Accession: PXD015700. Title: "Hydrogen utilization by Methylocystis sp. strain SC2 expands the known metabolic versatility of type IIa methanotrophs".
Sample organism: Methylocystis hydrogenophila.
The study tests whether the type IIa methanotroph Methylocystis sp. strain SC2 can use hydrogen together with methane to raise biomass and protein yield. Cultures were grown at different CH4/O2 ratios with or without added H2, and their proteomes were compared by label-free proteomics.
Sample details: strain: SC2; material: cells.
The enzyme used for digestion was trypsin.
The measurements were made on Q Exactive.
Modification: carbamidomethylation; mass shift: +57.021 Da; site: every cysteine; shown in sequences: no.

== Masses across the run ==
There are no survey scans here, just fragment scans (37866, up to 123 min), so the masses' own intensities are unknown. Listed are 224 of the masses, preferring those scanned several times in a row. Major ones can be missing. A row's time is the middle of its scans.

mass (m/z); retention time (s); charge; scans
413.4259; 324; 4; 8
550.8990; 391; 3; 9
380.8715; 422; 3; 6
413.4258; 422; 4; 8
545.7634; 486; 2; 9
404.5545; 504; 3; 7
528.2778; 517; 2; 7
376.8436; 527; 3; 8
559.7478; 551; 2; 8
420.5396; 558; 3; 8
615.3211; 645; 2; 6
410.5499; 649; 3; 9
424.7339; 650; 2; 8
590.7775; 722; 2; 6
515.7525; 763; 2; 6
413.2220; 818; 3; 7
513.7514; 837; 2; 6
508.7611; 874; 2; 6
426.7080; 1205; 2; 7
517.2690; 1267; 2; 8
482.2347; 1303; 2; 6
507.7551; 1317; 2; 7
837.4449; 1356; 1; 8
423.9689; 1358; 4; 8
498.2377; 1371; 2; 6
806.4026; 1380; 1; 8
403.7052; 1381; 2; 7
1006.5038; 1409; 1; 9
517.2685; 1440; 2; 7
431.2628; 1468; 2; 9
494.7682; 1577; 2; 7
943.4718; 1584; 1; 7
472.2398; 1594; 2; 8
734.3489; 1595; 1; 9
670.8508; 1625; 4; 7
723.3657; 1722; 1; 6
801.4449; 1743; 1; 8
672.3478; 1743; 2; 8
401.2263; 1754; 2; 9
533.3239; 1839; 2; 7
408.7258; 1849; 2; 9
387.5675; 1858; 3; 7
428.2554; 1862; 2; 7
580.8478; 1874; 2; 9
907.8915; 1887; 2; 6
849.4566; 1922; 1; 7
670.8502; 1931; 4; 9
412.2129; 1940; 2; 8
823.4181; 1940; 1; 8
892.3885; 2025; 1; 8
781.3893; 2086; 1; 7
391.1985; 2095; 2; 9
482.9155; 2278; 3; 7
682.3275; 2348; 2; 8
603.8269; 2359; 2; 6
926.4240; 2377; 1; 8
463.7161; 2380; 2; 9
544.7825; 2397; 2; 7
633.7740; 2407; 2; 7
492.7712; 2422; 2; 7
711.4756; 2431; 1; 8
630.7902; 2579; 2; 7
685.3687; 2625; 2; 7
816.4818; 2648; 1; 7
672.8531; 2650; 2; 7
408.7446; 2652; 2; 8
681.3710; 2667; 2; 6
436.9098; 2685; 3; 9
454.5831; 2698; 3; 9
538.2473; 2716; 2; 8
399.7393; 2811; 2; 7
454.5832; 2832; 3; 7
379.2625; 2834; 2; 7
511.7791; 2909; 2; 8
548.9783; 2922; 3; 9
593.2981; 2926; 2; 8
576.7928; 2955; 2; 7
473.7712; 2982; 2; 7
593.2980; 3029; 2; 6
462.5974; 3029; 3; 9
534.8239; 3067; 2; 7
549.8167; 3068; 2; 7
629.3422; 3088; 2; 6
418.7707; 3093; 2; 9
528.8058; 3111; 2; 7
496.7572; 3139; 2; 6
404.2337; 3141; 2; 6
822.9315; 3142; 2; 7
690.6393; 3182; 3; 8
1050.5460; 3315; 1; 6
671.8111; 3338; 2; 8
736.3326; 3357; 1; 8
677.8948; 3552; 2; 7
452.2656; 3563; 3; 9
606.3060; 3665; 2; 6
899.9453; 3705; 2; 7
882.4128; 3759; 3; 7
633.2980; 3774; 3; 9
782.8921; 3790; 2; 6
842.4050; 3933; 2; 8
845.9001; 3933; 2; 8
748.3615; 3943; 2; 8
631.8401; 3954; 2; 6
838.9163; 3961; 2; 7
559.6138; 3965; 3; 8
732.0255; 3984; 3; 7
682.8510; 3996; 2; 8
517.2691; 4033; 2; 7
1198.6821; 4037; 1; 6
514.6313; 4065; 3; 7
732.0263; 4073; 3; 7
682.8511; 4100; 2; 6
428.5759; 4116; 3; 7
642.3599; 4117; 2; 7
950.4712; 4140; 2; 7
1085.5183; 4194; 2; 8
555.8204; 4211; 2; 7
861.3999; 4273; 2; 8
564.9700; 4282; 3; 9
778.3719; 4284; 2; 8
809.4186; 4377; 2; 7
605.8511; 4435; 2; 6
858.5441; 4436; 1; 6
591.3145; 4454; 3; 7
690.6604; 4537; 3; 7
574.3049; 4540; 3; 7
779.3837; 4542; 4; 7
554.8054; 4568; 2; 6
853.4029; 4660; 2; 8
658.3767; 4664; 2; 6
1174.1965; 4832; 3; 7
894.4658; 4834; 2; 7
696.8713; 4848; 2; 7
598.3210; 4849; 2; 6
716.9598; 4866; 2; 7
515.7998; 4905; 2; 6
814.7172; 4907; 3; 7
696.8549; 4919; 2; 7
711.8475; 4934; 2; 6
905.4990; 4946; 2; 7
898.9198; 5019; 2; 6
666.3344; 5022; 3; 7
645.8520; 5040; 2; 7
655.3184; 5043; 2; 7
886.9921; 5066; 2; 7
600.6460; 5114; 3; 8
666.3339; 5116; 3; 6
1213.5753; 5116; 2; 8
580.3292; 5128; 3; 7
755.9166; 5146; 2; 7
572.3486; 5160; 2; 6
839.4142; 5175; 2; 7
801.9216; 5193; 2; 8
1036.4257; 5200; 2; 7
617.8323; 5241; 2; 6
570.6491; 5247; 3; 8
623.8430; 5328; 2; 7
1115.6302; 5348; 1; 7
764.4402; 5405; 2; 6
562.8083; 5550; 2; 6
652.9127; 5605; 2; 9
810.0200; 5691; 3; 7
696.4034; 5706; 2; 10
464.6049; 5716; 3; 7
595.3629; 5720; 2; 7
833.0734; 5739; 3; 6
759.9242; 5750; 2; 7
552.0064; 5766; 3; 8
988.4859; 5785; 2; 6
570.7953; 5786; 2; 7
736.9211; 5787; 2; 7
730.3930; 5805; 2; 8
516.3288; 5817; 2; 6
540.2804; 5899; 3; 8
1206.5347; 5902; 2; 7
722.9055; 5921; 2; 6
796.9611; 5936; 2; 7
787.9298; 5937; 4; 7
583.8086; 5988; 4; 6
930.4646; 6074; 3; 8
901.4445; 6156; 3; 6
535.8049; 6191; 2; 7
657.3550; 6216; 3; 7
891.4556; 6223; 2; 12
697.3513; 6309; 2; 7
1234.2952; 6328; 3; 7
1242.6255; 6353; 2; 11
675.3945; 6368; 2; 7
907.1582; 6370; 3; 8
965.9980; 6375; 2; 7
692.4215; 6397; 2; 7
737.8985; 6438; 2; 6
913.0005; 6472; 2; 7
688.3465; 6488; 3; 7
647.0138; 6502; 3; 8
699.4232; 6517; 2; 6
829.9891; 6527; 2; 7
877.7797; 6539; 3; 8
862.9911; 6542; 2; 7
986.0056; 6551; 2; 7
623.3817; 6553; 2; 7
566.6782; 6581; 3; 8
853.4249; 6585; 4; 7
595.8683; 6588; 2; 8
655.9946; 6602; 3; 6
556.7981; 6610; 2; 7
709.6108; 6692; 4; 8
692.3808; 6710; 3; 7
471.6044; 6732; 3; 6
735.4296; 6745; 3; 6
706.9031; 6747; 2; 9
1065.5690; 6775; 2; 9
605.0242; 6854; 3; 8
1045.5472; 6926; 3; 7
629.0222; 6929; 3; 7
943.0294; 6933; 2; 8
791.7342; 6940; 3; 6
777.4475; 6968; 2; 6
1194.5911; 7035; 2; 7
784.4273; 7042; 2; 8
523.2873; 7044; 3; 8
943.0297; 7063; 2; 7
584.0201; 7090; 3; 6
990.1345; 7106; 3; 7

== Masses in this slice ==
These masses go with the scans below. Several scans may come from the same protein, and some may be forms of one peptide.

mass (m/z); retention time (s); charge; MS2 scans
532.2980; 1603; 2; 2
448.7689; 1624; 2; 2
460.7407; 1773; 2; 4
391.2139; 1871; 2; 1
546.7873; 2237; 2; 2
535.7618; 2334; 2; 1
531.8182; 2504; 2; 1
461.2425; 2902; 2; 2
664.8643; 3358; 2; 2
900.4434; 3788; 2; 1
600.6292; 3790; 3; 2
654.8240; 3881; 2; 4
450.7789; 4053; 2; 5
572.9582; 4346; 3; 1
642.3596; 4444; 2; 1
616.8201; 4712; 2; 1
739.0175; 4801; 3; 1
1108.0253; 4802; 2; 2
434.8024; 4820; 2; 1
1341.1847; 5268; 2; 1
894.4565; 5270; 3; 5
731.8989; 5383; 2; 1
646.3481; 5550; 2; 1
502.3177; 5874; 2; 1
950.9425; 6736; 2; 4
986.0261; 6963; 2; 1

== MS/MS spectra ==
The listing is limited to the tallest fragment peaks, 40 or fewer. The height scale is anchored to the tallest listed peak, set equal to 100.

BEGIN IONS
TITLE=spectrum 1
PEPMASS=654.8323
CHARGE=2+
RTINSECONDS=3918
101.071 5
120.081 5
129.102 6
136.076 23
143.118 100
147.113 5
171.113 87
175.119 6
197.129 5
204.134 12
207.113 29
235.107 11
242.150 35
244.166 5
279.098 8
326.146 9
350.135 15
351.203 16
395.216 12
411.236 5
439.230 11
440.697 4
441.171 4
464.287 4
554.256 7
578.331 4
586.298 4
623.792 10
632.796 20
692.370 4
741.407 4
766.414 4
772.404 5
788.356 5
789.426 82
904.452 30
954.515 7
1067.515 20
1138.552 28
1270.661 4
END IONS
Marked peaks:
120.08: F immonium
129.10: y1-H2O
136.08: Y immonium
143.12: a2
147.11: y1
171.11: b2
204.13: y2
207.11: AY-CO internal
235.11: AY internal
242.15: b3
279.10: YD internal
326.15: PNN internal
350.14: AYD internal
351.20: y3
395.22: y7²⁺
439.23: PNNI internal
441.17: DPNN internal
464.29: y4
578.33: y5
586.30: PNNIF internal
692.37: y6
772.40: y7-NH3
789.43: y7
904.45: y8
1067.52: y9
1138.55: y10
Putative peptide: AVAYDPNNIFGK 99%

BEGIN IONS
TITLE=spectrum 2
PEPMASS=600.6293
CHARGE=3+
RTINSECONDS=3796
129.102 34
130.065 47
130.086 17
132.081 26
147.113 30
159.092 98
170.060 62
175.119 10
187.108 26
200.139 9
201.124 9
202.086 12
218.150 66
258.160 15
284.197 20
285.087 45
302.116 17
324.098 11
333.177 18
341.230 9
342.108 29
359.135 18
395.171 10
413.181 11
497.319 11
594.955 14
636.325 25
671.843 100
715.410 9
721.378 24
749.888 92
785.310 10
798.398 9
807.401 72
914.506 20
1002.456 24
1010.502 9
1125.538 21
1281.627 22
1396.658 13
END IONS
Marked peaks:
129.10: y1-H2O
130.09: y1-NH3
147.11: y1
159.09: W immonium
200.14: y2-H2O
201.12: y2-NH3
218.15: y2
284.20: VAL internal
302.12: b2
333.18: y3
341.23: ALR internal
359.14: b3
594.96: precursor-NH3³⁺
636.33: y12²⁺
671.84: y13²⁺
721.38: y14²⁺
749.89: y15²⁺
798.40: y16-H2O²⁺
807.40: y16²⁺
1002.46: y10
Putative peptide: WDGVALRPPGTMADDAK 99%

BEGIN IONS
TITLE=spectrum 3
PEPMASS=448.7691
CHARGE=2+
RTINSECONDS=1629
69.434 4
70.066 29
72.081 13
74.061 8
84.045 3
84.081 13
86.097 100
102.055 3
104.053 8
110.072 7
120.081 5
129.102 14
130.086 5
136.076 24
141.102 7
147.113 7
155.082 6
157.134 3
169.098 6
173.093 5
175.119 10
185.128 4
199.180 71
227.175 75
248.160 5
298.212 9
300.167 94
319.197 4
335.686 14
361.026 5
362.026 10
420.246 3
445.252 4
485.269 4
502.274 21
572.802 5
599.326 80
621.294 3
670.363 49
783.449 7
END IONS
Marked peaks:
70.07: P immonium
84.05: Q-NH3 immonium
86.10: L/I immonium
141.10: AP-CO internal
155.08: PG internal
157.13: LA-CO internal
169.10: AP internal
175.12: y1
185.13: LA internal
199.18: a2
227.18: b2
298.21: b3
300.17: y6²⁺
335.69: y7²⁺
445.25: y4
502.27: y5
599.33: y6
670.36: y7
783.45: y8
Putative peptide: ILAPGAQAR 99%

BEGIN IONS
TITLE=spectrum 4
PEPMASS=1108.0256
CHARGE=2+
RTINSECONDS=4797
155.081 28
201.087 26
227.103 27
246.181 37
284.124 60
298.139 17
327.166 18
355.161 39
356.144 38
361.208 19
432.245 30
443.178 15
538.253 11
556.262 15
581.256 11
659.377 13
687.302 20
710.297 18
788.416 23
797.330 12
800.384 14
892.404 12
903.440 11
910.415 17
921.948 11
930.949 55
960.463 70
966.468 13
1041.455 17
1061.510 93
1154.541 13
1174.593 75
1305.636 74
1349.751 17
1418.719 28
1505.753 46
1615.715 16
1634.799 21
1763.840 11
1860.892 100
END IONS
Marked peaks:
155.08: b2
201.09: EA internal
227.10: PE internal
246.18: y2
284.12: b3
298.14: PEA internal
327.17: a4
355.16: b4
356.14: PEE internal
361.21: y3
432.25: y4
443.18: PEES internal
556.26: PEESL internal
581.26: b6
659.38: y6
687.30: PEESLM internal
710.30: b7
788.42: y7
797.33: b8
892.40: b9-H2O
903.44: y8
910.42: b9
921.95: y17-H2O²⁺
930.95: y17²⁺
960.46: y9
966.47: y18²⁺
1041.46: b10
1061.51: y10
1154.54: b11
1174.59: y11
1305.64: y12
1418.72: y13
1505.75: y14
1634.80: y15
1763.84: y16
1860.89: y17
Putative peptide: GPEAPEESLMLTGDENIADVK 99%

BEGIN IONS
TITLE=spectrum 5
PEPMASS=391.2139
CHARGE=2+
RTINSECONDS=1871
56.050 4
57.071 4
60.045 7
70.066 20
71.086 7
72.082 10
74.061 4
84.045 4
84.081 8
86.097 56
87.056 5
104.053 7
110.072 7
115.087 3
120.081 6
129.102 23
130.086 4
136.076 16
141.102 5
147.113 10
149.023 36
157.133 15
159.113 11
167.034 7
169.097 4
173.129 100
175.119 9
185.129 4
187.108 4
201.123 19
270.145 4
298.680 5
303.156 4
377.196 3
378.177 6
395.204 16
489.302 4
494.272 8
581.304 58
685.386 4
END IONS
Marked peaks:
60.05: a1
72.08: V immonium
86.10: L/I immonium
136.08: Y immonium
159.11: SV-CO internal
169.10: SV-H2O internal
173.13: a2
175.12: y1
187.11: SV internal
201.12: b2
270.15: b3-H2O
377.20: y3-H2O
378.18: y3-NH3
395.20: y3
494.27: y4
581.30: y5
Putative peptide: SLSVYGR 98%

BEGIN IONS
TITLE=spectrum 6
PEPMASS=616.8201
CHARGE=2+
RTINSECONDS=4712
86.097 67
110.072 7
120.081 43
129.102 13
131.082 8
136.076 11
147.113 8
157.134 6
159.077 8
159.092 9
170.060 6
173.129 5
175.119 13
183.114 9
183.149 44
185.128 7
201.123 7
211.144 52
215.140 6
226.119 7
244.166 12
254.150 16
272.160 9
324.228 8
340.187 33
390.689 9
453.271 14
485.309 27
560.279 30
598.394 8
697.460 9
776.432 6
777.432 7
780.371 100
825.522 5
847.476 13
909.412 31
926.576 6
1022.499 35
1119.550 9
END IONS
Marked peaks:
86.10: L/I immonium
120.08: F immonium
175.12: y1
183.15: a2
211.14: b2
324.23: b3
340.19: PLE internal
390.69: y6²⁺
453.27: b4
560.28: y9²⁺
780.37: y6
909.41: y7
1022.50: y8
1119.55: y9
Putative peptide: LPLEPEMFTR 99%

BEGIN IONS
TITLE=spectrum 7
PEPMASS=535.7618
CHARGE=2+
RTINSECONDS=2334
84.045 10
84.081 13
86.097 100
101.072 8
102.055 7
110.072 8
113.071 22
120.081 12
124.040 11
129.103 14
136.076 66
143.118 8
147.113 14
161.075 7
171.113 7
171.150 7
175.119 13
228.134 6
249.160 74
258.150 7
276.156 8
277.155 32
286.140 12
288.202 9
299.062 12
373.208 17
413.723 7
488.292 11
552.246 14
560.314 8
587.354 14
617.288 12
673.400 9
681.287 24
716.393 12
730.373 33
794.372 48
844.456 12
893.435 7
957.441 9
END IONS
Marked peaks:
84.05: E-H2O immonium
86.10: L/I immonium
102.06: E immonium
136.08: Y immonium
175.12: y1
249.16: a2
277.16: b2
552.25: y4
617.29: y5-CH4SO
681.29: y5
730.37: y6-CH4SO
794.37: y6
893.44: y7-CH4SO
957.44: y7
Putative peptide: LYLETM(ox)ER 60%; LYIETM(ox)ER 35%

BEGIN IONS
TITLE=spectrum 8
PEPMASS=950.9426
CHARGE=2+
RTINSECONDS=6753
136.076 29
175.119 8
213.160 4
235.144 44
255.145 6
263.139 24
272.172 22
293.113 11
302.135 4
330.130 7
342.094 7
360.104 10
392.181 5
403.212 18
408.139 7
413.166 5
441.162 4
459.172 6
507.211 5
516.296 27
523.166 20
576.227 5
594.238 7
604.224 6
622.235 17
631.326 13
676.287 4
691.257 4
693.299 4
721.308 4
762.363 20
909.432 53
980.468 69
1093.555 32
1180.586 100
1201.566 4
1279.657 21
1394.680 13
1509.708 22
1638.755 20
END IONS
Marked peaks:
136.08: Y immonium
175.12: y1
235.14: a2
255.15: y2-NH3
263.14: b2
272.17: y2
293.11: YE internal
302.14: DVS internal
330.13: DDV internal
342.09: EDD-H2O internal
360.10: EDD internal
392.18: b3
403.21: y3
408.14: YED internal
459.17: EDDV internal
507.21: b4
516.30: y4
523.17: YEDD internal
594.24: a5
604.22: b5-H2O
622.24: b5
631.33: y5
721.31: b6
762.36: y6
909.43: y7
980.47: y8
1093.56: y9
1180.59: y10
1279.66: y11
1394.68: y12
1509.71: y13
1638.76: y14
Putative peptide: VYEDDVSLAFMDIMPR 99%

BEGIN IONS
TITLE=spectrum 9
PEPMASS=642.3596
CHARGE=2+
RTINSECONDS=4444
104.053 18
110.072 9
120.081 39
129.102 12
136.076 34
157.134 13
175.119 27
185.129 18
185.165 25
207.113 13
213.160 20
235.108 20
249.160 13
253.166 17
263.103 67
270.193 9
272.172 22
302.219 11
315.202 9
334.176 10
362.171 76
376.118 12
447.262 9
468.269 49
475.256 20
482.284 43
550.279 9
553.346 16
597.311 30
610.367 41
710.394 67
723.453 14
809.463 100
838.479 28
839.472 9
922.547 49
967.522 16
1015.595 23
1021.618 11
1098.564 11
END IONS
Marked peaks:
120.08: F immonium
175.12: y1
207.11: a2
235.11: b2
270.19: y2-H2O
468.27: y9²⁺
838.48: y8
Putative peptide: FSLPPTPSPALR selected as M+1 60%

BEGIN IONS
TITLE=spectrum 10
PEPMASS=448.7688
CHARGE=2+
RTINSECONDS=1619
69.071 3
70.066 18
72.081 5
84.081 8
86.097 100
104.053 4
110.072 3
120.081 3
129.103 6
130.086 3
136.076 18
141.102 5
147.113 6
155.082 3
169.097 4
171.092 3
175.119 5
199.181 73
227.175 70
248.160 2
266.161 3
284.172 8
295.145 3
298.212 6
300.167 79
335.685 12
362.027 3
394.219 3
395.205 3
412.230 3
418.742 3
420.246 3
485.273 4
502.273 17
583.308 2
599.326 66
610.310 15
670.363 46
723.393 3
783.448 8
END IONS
Same precursor as scan 3 and at about the same time. Recurring here: that scan's b3, y1, y5, y6, y6²⁺, y7, y7²⁺ and y8.
Marked peaks:
70.07: P immonium
86.10: L/I immonium
141.10: AP-CO internal
155.08: PG internal
169.10: AP internal
175.12: y1
199.18: a2
227.18: b2
298.21: b3
300.17: y6²⁺
335.69: y7²⁺
502.27: y5
599.33: y6
670.36: y7
783.45: y8
Putative peptide: ILAPGAQAR 99%

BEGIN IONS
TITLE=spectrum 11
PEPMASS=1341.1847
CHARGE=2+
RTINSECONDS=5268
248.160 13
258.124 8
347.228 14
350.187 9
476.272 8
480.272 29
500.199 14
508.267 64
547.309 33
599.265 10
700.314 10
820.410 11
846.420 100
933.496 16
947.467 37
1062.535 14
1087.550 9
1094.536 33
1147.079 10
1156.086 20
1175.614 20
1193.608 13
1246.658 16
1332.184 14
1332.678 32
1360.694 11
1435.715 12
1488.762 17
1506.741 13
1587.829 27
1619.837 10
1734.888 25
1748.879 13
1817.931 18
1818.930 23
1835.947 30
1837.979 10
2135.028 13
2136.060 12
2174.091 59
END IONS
Marked peaks:
248.16: y2
258.12: b2
347.23: y3
476.27: y4
480.27: a4
500.20: PSDAE internal
508.27: b4
547.31: y5
599.27: PSDAEV internal
820.41: b7
846.42: y8
933.50: b8
947.47: y9
1062.54: b9
1087.55: y20²⁺
1094.54: y10
1147.08: y21-H2O²⁺
1156.09: y21²⁺
1175.61: b10
1193.61: y11
1246.66: b11
1332.18: precursor-H2O²⁺
1332.68: precursor-NH3²⁺
1360.69: b12
1435.72: y13
1488.76: b13
1506.74: y14
1587.83: b14
1619.84: y15
1734.89: b15
1748.88: y16
1817.93: b16-H2O
1818.93: b16-NH3
1835.95: b16
2174.09: y20
Putative peptide: WAIHPSQIELANQVFTPSDAEVTK 99%

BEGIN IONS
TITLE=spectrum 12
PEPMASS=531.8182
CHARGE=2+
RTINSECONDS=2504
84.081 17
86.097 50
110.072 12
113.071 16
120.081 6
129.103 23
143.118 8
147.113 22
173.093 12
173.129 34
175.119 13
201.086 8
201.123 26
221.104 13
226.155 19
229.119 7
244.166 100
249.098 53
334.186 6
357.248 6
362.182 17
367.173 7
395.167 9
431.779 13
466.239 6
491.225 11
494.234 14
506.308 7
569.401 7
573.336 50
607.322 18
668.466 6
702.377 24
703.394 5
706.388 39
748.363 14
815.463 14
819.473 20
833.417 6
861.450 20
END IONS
Marked peaks:
84.08: K-NH3 immonium
86.10: L/I immonium
110.07: H immonium
129.10: y1-H2O
147.11: y1
173.09: a2
201.09: b2
226.16: y2-H2O
244.17: y2
357.25: y3
367.17: a4
395.17: b4
431.78: y8²⁺
466.24: a5
494.23: b5
569.40: y5
607.32: b6
668.47: y6
706.39: b7
819.47: b8
Putative peptide: AEGHVLVIPK 99%

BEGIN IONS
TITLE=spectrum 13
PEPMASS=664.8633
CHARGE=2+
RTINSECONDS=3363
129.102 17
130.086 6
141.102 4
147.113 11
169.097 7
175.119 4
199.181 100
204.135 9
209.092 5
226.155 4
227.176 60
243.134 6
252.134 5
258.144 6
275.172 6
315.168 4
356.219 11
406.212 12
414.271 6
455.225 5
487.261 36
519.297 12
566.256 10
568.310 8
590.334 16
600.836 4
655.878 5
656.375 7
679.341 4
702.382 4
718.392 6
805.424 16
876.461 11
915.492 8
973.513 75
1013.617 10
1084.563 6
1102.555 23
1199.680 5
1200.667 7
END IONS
Marked peaks:
129.10: y1-H2O
130.09: y1-NH3
141.10: PA-CO internal
147.11: y1
169.10: PA internal
199.18: a2
227.18: b2
243.13: IE internal
258.14: y2-NH3
275.17: y2
356.22: b3
406.21: y3
455.23: PASQA internal
487.26: y9²⁺
519.30: y4
568.31: PASQAL internal
590.33: y5
718.39: y6
805.42: y7
876.46: y8
973.51: y9
1102.56: y10
Putative peptide: LIEPASQALMQK 99%
Likely co-fragmented peptide: KPEYLAVNPLGK, charge 2, m/z 664.89; its peaks: y2 204.14, b2 226.16, y4 414.27, b6 702.38, b8 915.49, y11 1200.67

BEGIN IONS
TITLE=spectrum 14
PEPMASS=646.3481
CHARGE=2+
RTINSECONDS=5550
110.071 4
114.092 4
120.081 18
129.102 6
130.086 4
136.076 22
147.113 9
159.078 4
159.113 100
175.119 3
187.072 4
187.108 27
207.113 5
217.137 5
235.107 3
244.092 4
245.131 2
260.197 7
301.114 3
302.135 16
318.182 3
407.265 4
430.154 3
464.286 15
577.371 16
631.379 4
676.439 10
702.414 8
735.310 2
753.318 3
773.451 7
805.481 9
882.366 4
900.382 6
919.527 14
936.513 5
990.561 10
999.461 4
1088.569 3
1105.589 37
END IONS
Marked peaks:
120.08: F immonium
129.10: y1-H2O
130.09: y1-NH3
147.11: y1
159.08: DA-CO internal
159.11: a2
187.07: DA internal
187.11: b2
244.09: NE internal
260.20: y2
301.11: DAN internal
302.14: b3
318.18: LGF internal
407.27: y3
430.15: DANE internal
464.29: y4
577.37: y5
676.44: y6
805.48: y7
919.53: y8
990.56: y9
1088.57: y10-NH3
1105.59: y10
Putative peptide: SVDANEVLGFLK 99%

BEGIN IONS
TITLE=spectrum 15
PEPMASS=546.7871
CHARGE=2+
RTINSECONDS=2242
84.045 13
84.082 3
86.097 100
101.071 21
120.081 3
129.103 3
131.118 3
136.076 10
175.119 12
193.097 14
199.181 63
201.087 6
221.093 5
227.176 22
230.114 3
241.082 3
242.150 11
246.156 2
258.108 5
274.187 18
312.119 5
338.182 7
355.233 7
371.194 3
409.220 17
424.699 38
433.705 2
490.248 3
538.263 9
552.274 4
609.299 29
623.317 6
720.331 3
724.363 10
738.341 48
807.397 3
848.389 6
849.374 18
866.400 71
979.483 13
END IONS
Marked peaks:
84.05: E-H2O immonium
86.10: L/I immonium
101.07: Q immonium
136.08: Y immonium
175.12: y1
199.18: a2
201.09: EA internal
227.18: b2
230.11: QE-CO internal
242.15: LQ internal
258.11: QE internal
338.18: y2
355.23: b3
371.19: LQE internal
409.22: y3
424.70: y7-H2O²⁺
433.71: y7²⁺
490.25: y8²⁺
538.26: y4
609.30: y5
720.33: y6-H2O
738.34: y6
848.39: y7-H2O
849.37: y7-NH3
866.40: y7
979.48: y8
Putative peptide: ILQEAEAYR 99%

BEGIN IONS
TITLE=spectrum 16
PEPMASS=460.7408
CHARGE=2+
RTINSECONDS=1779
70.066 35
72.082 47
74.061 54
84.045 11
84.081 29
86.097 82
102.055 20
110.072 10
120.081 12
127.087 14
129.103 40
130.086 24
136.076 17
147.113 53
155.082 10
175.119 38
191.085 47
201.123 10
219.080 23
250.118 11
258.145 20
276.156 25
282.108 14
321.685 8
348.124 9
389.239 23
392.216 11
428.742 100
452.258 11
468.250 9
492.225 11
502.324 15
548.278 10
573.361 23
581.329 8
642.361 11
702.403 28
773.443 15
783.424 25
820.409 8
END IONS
Marked peaks:
84.05: E-H2O immonium
84.08: K-NH3 immonium
86.10: L/I immonium
102.06: E immonium
129.10: y1-H2O
130.09: y1-NH3
147.11: y1
155.08: b2-CH4SO
191.09: a2
219.08: b2
258.15: y2-H2O
276.16: y2
348.12: b3
389.24: y3
428.74: precursor-CH4SO²⁺
502.32: y4
573.36: y5
581.33: b6-CH4SO
702.40: y6
773.44: y7
Putative peptide: M(ox)AEALIEK 99%

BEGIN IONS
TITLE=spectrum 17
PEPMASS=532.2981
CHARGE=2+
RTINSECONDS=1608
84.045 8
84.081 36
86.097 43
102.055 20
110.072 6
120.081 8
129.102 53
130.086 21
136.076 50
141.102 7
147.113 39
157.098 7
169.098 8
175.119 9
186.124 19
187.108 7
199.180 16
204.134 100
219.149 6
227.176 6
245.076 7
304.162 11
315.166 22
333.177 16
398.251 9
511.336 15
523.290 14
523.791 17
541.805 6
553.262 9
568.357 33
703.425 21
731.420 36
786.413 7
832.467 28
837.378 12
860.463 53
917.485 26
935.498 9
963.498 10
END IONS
Marked peaks:
84.05: E-H2O immonium
84.08: K-NH3 immonium
86.10: L/I immonium
102.06: E immonium
129.10: y1-H2O
130.09: y1-NH3
136.08: Y immonium
147.11: y1
186.12: y2-H2O
187.11: y2-NH3
204.13: y2
315.17: y3-H2O
333.18: y3
398.25: b4
511.34: b5
523.29: precursor-H2O²⁺
523.79: precursor-NH3²⁺
553.26: y5
568.36: b6
703.43: a7
731.42: b7
832.47: a8
860.46: b8
917.49: b9
Putative peptide: RAAVLGYEGK 99%

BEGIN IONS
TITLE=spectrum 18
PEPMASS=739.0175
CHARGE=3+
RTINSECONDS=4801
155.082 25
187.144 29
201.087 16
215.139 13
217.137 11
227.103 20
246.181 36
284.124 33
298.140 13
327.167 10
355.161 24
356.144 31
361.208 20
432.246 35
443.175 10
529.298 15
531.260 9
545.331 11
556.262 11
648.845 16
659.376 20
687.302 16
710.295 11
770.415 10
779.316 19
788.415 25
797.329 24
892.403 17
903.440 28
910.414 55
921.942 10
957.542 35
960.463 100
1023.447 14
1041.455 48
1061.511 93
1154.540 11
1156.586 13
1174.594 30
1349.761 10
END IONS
The same neutral mass as scan 4, at another charge and at about the same time. Shared peaks include scan 4's y3, y4, y6, y7, y8, y9, y10 and y11.
Marked peaks:
155.08: b2
187.14: LT-CO internal
201.09: EA internal
215.14: LT internal
227.10: PE internal
246.18: y2
284.12: b3
298.14: PEA internal
327.17: a4
355.16: b4
356.14: PEE internal
361.21: y3
432.25: y4
443.18: PEES internal
531.26: y10²⁺
545.33: y5
556.26: PEESL internal
659.38: y6
687.30: PEESLM internal
710.30: b7
779.32: b8-H2O
788.42: y7
797.33: b8
892.40: b9-H2O
903.44: y8
910.41: b9
921.94: y17-H2O²⁺
960.46: y9
1023.45: b10-H2O
1041.46: b10
1061.51: y10
1154.54: b11
1156.59: y11-H2O
1174.59: y11
Putative peptide: GPEAPEESLMLTGDENIADVK 99%

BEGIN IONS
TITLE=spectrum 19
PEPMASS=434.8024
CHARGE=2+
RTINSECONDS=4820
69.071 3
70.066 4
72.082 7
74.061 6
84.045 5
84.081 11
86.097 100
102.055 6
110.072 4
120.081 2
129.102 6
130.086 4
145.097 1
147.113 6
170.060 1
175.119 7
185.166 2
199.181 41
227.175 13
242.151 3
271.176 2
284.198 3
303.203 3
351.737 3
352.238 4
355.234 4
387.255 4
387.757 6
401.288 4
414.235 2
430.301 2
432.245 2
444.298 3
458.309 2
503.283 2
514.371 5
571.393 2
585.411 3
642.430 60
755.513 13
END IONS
Marked peaks:
86.10: L/I immonium
175.12: y1
199.18: a2
227.18: b2
242.15: LGA internal
271.18: y2-NH3
284.20: b3
355.23: b4
401.29: y3
514.37: y4
585.41: y5
642.43: y6
755.51: y7
Putative peptide: ILGAILLR 99%

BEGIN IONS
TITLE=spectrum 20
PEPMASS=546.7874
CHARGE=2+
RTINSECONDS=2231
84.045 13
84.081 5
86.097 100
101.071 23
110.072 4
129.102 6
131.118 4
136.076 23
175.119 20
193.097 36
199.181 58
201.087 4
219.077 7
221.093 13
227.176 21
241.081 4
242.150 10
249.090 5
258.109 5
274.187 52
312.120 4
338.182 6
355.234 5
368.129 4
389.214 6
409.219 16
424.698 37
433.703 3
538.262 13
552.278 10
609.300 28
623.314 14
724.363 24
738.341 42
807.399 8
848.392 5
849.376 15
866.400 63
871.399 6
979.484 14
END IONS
Same precursor as scan 15 and at about the same time. The peaks in common include scan 15's y2, y3, y4, y5, y6, y7, y7²⁺ and y8.
Marked peaks:
84.05: E-H2O immonium
86.10: L/I immonium
101.07: Q immonium
136.08: Y immonium
175.12: y1
199.18: a2
201.09: EA internal
227.18: b2
242.15: LQ internal
258.11: QE internal
338.18: y2
355.23: b3
409.22: y3
424.70: y7-H2O²⁺
433.70: y7²⁺
538.26: y4
609.30: y5
738.34: y6
848.39: y7-H2O
849.38: y7-NH3
866.40: y7
979.48: y8
Putative peptide: ILQEAEAYR 99%
Likely co-fragmented peptide: GYM(ox)TAYDVR, charge 2, m/z 546.24; its peaks: b2 221.09, y2 274.19, b3 368.13, y3 389.21, y4 552.28, y5 623.31, y6 724.36, y7 871.40

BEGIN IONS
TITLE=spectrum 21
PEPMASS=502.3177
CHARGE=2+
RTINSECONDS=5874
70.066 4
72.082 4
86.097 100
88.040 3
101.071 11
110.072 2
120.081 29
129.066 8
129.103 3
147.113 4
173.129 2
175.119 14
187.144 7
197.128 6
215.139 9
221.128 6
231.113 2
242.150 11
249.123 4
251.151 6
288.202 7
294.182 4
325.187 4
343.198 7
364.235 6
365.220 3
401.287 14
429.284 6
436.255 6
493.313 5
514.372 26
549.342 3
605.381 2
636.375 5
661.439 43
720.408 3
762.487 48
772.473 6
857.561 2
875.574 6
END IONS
Marked peaks:
86.10: L/I immonium
101.07: a2
120.08: F immonium
129.07: b2
175.12: y1
187.14: LT-CO internal
197.13: LT-H2O internal
215.14: LT internal
221.13: TF-CO internal
231.11: TF-H2O internal
242.15: b3
249.12: TF internal
288.20: y2
325.19: b4-H2O
343.20: b4
401.29: y3
429.28: y7-H2O²⁺
493.31: precursor-H2O²⁺
514.37: y4
661.44: y5
762.49: y6
857.56: y7-H2O
875.57: y7
Putative peptide: GALTFILLR 99%

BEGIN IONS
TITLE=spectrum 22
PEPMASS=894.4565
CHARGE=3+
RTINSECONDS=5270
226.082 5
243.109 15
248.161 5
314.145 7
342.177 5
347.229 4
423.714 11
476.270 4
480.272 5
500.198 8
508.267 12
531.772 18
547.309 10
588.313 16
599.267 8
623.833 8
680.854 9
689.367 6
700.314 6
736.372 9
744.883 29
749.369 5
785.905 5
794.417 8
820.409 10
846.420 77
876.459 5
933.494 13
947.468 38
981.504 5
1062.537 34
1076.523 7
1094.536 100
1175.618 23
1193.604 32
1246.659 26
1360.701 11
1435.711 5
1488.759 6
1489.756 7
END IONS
The same neutral mass as scan 11, in a different charge state and at about the same time. The peaks in common include that scan's y3, y4, y5, y8, y9, y10, y11 and y13.
Marked peaks:
243.11: NQ internal
248.16: y2
314.15: ANQ internal
342.18: NQV internal
347.23: y3
423.71: y8²⁺
476.27: y4
480.27: a4
500.20: PSDAE internal
508.27: b4
531.77: b9²⁺
547.31: y5
588.31: b10²⁺
599.27: PSDAEV internal
623.83: b11²⁺
680.85: b12²⁺
736.37: b13-NH3²⁺
744.88: b13²⁺
749.37: y7
785.91: b14-NH3²⁺
794.42: b14²⁺
820.41: b7
846.42: y8
933.49: b8
947.47: y9
1062.54: b9
1076.52: y10-H2O
1094.54: y10
1175.62: b10
1193.60: y11
1246.66: b11
1360.70: b12
1435.71: y13
1488.76: b13
1489.76: b13 13C
Putative peptide: WAIHPSQIELANQVFTPSDAEVTK 99%

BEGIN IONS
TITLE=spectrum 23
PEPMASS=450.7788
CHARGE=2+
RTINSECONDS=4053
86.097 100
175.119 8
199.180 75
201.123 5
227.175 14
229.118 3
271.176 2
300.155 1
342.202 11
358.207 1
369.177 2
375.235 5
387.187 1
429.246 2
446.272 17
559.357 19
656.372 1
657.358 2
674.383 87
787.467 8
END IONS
Marked peaks:
86.10: L/I immonium
175.12: y1
199.18: a2
201.12: SI internal
227.18: b2
229.12: ID internal
271.18: y2-NH3
300.16: DIA internal
342.20: b3
358.21: y3-NH3
375.24: y3
387.19: DIAS internal
429.25: y4-NH3
446.27: y4
559.36: y5
656.37: y6-H2O
657.36: y6-NH3
674.38: y6
787.47: y7
Putative peptide: LIDIASIR 99%

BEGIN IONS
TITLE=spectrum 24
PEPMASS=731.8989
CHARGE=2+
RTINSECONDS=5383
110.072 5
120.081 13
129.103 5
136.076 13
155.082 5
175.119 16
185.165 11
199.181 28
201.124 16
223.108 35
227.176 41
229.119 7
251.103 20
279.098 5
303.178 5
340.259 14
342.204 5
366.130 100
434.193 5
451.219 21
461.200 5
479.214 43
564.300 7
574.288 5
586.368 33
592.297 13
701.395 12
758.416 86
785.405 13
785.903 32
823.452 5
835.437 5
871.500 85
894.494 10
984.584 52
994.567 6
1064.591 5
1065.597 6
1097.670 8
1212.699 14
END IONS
Marked peaks:
136.08: Y immonium
175.12: y1
199.18: II-CO internal
201.12: DI-CO internal
223.11: a2
227.18: II internal
229.12: DI internal
251.10: b2
279.10: YD internal
303.18: y2
340.26: III internal
342.20: DII internal
366.13: b3
451.22: a4
461.20: b4-H2O
479.21: b4
564.30: a5
574.29: b5-H2O
586.37: y5
592.30: b5
701.40: y6
758.42: y7
871.50: y8
984.58: y9
1097.67: y10
1212.70: y11
Putative peptide: SYDIIIGDGLLQR 99%

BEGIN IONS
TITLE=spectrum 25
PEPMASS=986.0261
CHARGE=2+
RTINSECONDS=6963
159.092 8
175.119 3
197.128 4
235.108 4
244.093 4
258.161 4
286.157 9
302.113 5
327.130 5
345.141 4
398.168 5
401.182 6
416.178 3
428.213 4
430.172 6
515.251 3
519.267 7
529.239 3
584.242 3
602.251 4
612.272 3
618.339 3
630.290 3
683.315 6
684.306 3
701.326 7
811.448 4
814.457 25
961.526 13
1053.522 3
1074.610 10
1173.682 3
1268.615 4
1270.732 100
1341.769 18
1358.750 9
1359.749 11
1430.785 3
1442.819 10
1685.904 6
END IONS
Marked peaks:
159.09: W immonium
175.12: y1
197.13: PV internal
244.09: DQ internal
258.16: a2
286.16: b2
302.11: WD internal
327.13: DQT-H2O internal
345.14: DQT internal
401.18: b3
416.18: DQTA internal
430.17: WDQ internal
519.27: y4
529.24: b4
612.27: b5-H2O
618.34: y5
630.29: b5
683.32: b6-H2O
701.33: b6
814.46: y7
961.53: y8
1074.61: y9
1173.68: y10
1270.73: y11
1341.77: y12
1442.82: y13
1685.90: y15
Putative peptide: VWDQTAPVLFPVVGWTR 99%

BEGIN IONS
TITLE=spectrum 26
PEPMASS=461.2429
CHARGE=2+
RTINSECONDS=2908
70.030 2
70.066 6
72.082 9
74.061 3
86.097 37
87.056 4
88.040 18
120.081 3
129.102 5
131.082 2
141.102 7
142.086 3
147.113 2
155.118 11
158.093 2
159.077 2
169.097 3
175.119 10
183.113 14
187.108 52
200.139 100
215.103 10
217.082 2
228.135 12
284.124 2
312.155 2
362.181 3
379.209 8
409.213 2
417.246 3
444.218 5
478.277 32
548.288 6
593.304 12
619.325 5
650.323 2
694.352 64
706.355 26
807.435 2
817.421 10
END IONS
Marked peaks:
72.08: V immonium
74.06: T immonium
86.10: L/I immonium
87.06: a1
88.04: D immonium
120.08: F immonium
158.09: y1-NH3
175.12: y1
187.11: DV-CO internal
200.14: a2
215.10: DV internal
217.08: TD internal
228.14: b2
312.16: b3-NH3
362.18: y3-NH3
379.21: y3
478.28: y4
593.30: y5
694.35: y6
807.44: y7
Putative peptide: NITDVGFR 99%

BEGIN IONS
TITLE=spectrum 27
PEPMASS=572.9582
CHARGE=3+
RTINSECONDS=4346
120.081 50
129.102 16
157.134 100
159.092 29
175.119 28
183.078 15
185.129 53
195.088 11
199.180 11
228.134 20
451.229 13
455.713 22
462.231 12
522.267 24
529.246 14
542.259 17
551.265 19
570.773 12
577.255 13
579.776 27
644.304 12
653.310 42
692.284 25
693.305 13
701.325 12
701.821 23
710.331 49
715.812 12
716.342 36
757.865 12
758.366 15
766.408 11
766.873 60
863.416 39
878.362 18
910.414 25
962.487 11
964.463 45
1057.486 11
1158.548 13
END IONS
Marked peaks:
120.08: F immonium
157.13: a2
175.12: y1
185.13: b2
195.09: GH internal
228.13: LN internal
451.23: y3
522.27: y4
542.26: y9-H2O²⁺
551.27: y9²⁺
570.77: y10-H2O²⁺
579.78: y10²⁺
644.30: y11-H2O²⁺
653.31: y11²⁺
701.33: y12-H2O²⁺
701.82: y12-NH3²⁺
710.33: y12²⁺
716.34: y6
757.87: y13-H2O²⁺
758.37: y13-NH3²⁺
766.87: y13²⁺
863.42: y7
964.46: y8
1158.55: y10
Putative peptide: ALLNFGHTFGHAFER 99%

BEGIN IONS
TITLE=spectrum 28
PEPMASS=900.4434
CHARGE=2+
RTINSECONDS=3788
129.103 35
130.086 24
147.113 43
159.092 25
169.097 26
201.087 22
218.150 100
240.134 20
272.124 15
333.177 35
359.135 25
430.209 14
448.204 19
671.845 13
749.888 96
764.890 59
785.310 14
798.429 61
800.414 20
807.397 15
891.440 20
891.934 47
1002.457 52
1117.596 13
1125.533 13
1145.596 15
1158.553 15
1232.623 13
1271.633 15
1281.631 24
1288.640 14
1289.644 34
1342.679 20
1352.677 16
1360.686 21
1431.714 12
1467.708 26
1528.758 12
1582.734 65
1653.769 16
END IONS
Same neutral mass as scan 2, at another charge and at about the same time. Shared peaks include scan 2's b3, y1, y2, y3, y10, y13²⁺, y15²⁺ and y16²⁺.
Marked peaks:
129.10: y1-H2O
130.09: y1-NH3
147.11: y1
159.09: W immonium
218.15: y2
272.12: DGV internal
333.18: y3
359.14: b3
448.20: y4
671.85: y13²⁺
749.89: y15²⁺
798.43: b7
807.40: y16²⁺
891.44: precursor-H2O²⁺
891.93: precursor-NH3²⁺
1002.46: y10
1158.55: y11
1271.63: y12
1281.63: b12
1342.68: y13
1352.68: b13
1467.71: b14
1582.73: b15
1653.77: b16
Putative peptide: WDGVALRPPGTMADDAK 99%

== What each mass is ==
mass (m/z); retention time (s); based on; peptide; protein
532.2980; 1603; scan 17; RAAVLGYEGK; CoA ester lyase (A0A3G8M6D8)
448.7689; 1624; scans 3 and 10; ILAPGAQAR; a variant or close relative of Aldose 1-epimerase family protein (A0ABX6ECC2)
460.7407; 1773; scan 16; M(ox)AEALIEK; CoA ester lyase (A0A3G8M6D8)
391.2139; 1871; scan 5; SLSVYGR; aroB
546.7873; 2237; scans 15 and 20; ILQEAEAYR; hflK
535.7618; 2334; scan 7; LYLETM(ox)ER (I or L uncertain); hflK
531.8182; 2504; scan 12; AEGHVLVIPK; HIT family protein (A0A3G8M2D1)
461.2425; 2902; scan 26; NITDVGFR; hflK
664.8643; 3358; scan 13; LIEPASQALMQK; hflK
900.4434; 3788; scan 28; WDGVALRPPGTMADDAK; HIT family protein (A0A3G8M2D1)
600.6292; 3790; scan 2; WDGVALRPPGTMADDAK; HIT family protein (A0A3G8M2D1)
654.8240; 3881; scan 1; AVAYDPNNIFGK; HIT family protein (A0A3G8M2D1)
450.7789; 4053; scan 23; LIDIASIR; CoA ester lyase (A0A3G8M6D8)
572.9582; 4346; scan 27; ALLNFGHTFGHAFER; a variant or close relative of aroB
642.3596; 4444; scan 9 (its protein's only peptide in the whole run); FSLPPTPSPALR selected as M+1 (uncertain); HD family hydrolase (A0ABX6EG59), if the peptide is right (rests on one peptide)
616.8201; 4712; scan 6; LPLEPEMFTR; Aldose 1-epimerase family protein (A0ABX6ECC2)
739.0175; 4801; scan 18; GPEAPEESLMLTGDENIADVK; hflK
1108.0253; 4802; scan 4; GPEAPEESLMLTGDENIADVK; hflK
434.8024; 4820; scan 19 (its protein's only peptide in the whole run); ILGAILLR; HD family hydrolase (A0ABX6EG59) (rests on one peptide)
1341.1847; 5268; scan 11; WAIHPSQIELANQVFTPSDAEVTK; CoA ester lyase (A0A3G8M6D8)
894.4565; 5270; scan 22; WAIHPSQIELANQVFTPSDAEVTK; CoA ester lyase (A0A3G8M6D8)
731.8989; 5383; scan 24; SYDIIIGDGLLQR; aroB
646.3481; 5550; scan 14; SVDANEVLGFLK; aroB
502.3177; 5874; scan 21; GALTFILLR; aroB
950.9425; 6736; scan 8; VYEDDVSLAFMDIMPR; HIT family protein (A0A3G8M2D1)
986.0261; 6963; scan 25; VWDQTAPVLFPVVGWTR; Aldose 1-epimerase family protein (A0ABX6ECC2)

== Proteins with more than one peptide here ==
- Scans 1, 2, 8, 12 and 28: 4 peptides of HIT family protein (EHO51_03445, A0A3G8M2D1, Methylocystis rosea). These scans cover residues 2-13, 24-49 and 111-127 of its 144 residues.
- Scans 3, 6, 10 and 25: 3 peptides of Aldose 1-epimerase family protein (F7D13_00435, A0ABX6ECC2, Methylocystis rosea) or of its close relatives.
- Scans 4, 7, 13, 15, 18, 20 and 26: 5 peptides of Protein HflK (hflK, A0ABX6EL33, Methylocystis rosea). These scans cover residues 124-131, 151-171, 224-235, 299-307 and 339-346 of its 383 residues.
- Scans 5, 14, 21, 24 and 27: 5 peptides of Multifunctional fusion protein (aroB, A0ABX6EJC9, Methylocystis rosea) or of its close relatives.
- Scans 11, 16, 17, 22 and 23: 4 peptides of CoA ester lyase (EHO51_12185, A0A3G8M6D8, Methylocystis rosea). These scans cover residues 244-277 and 302-317 of its 323 residues.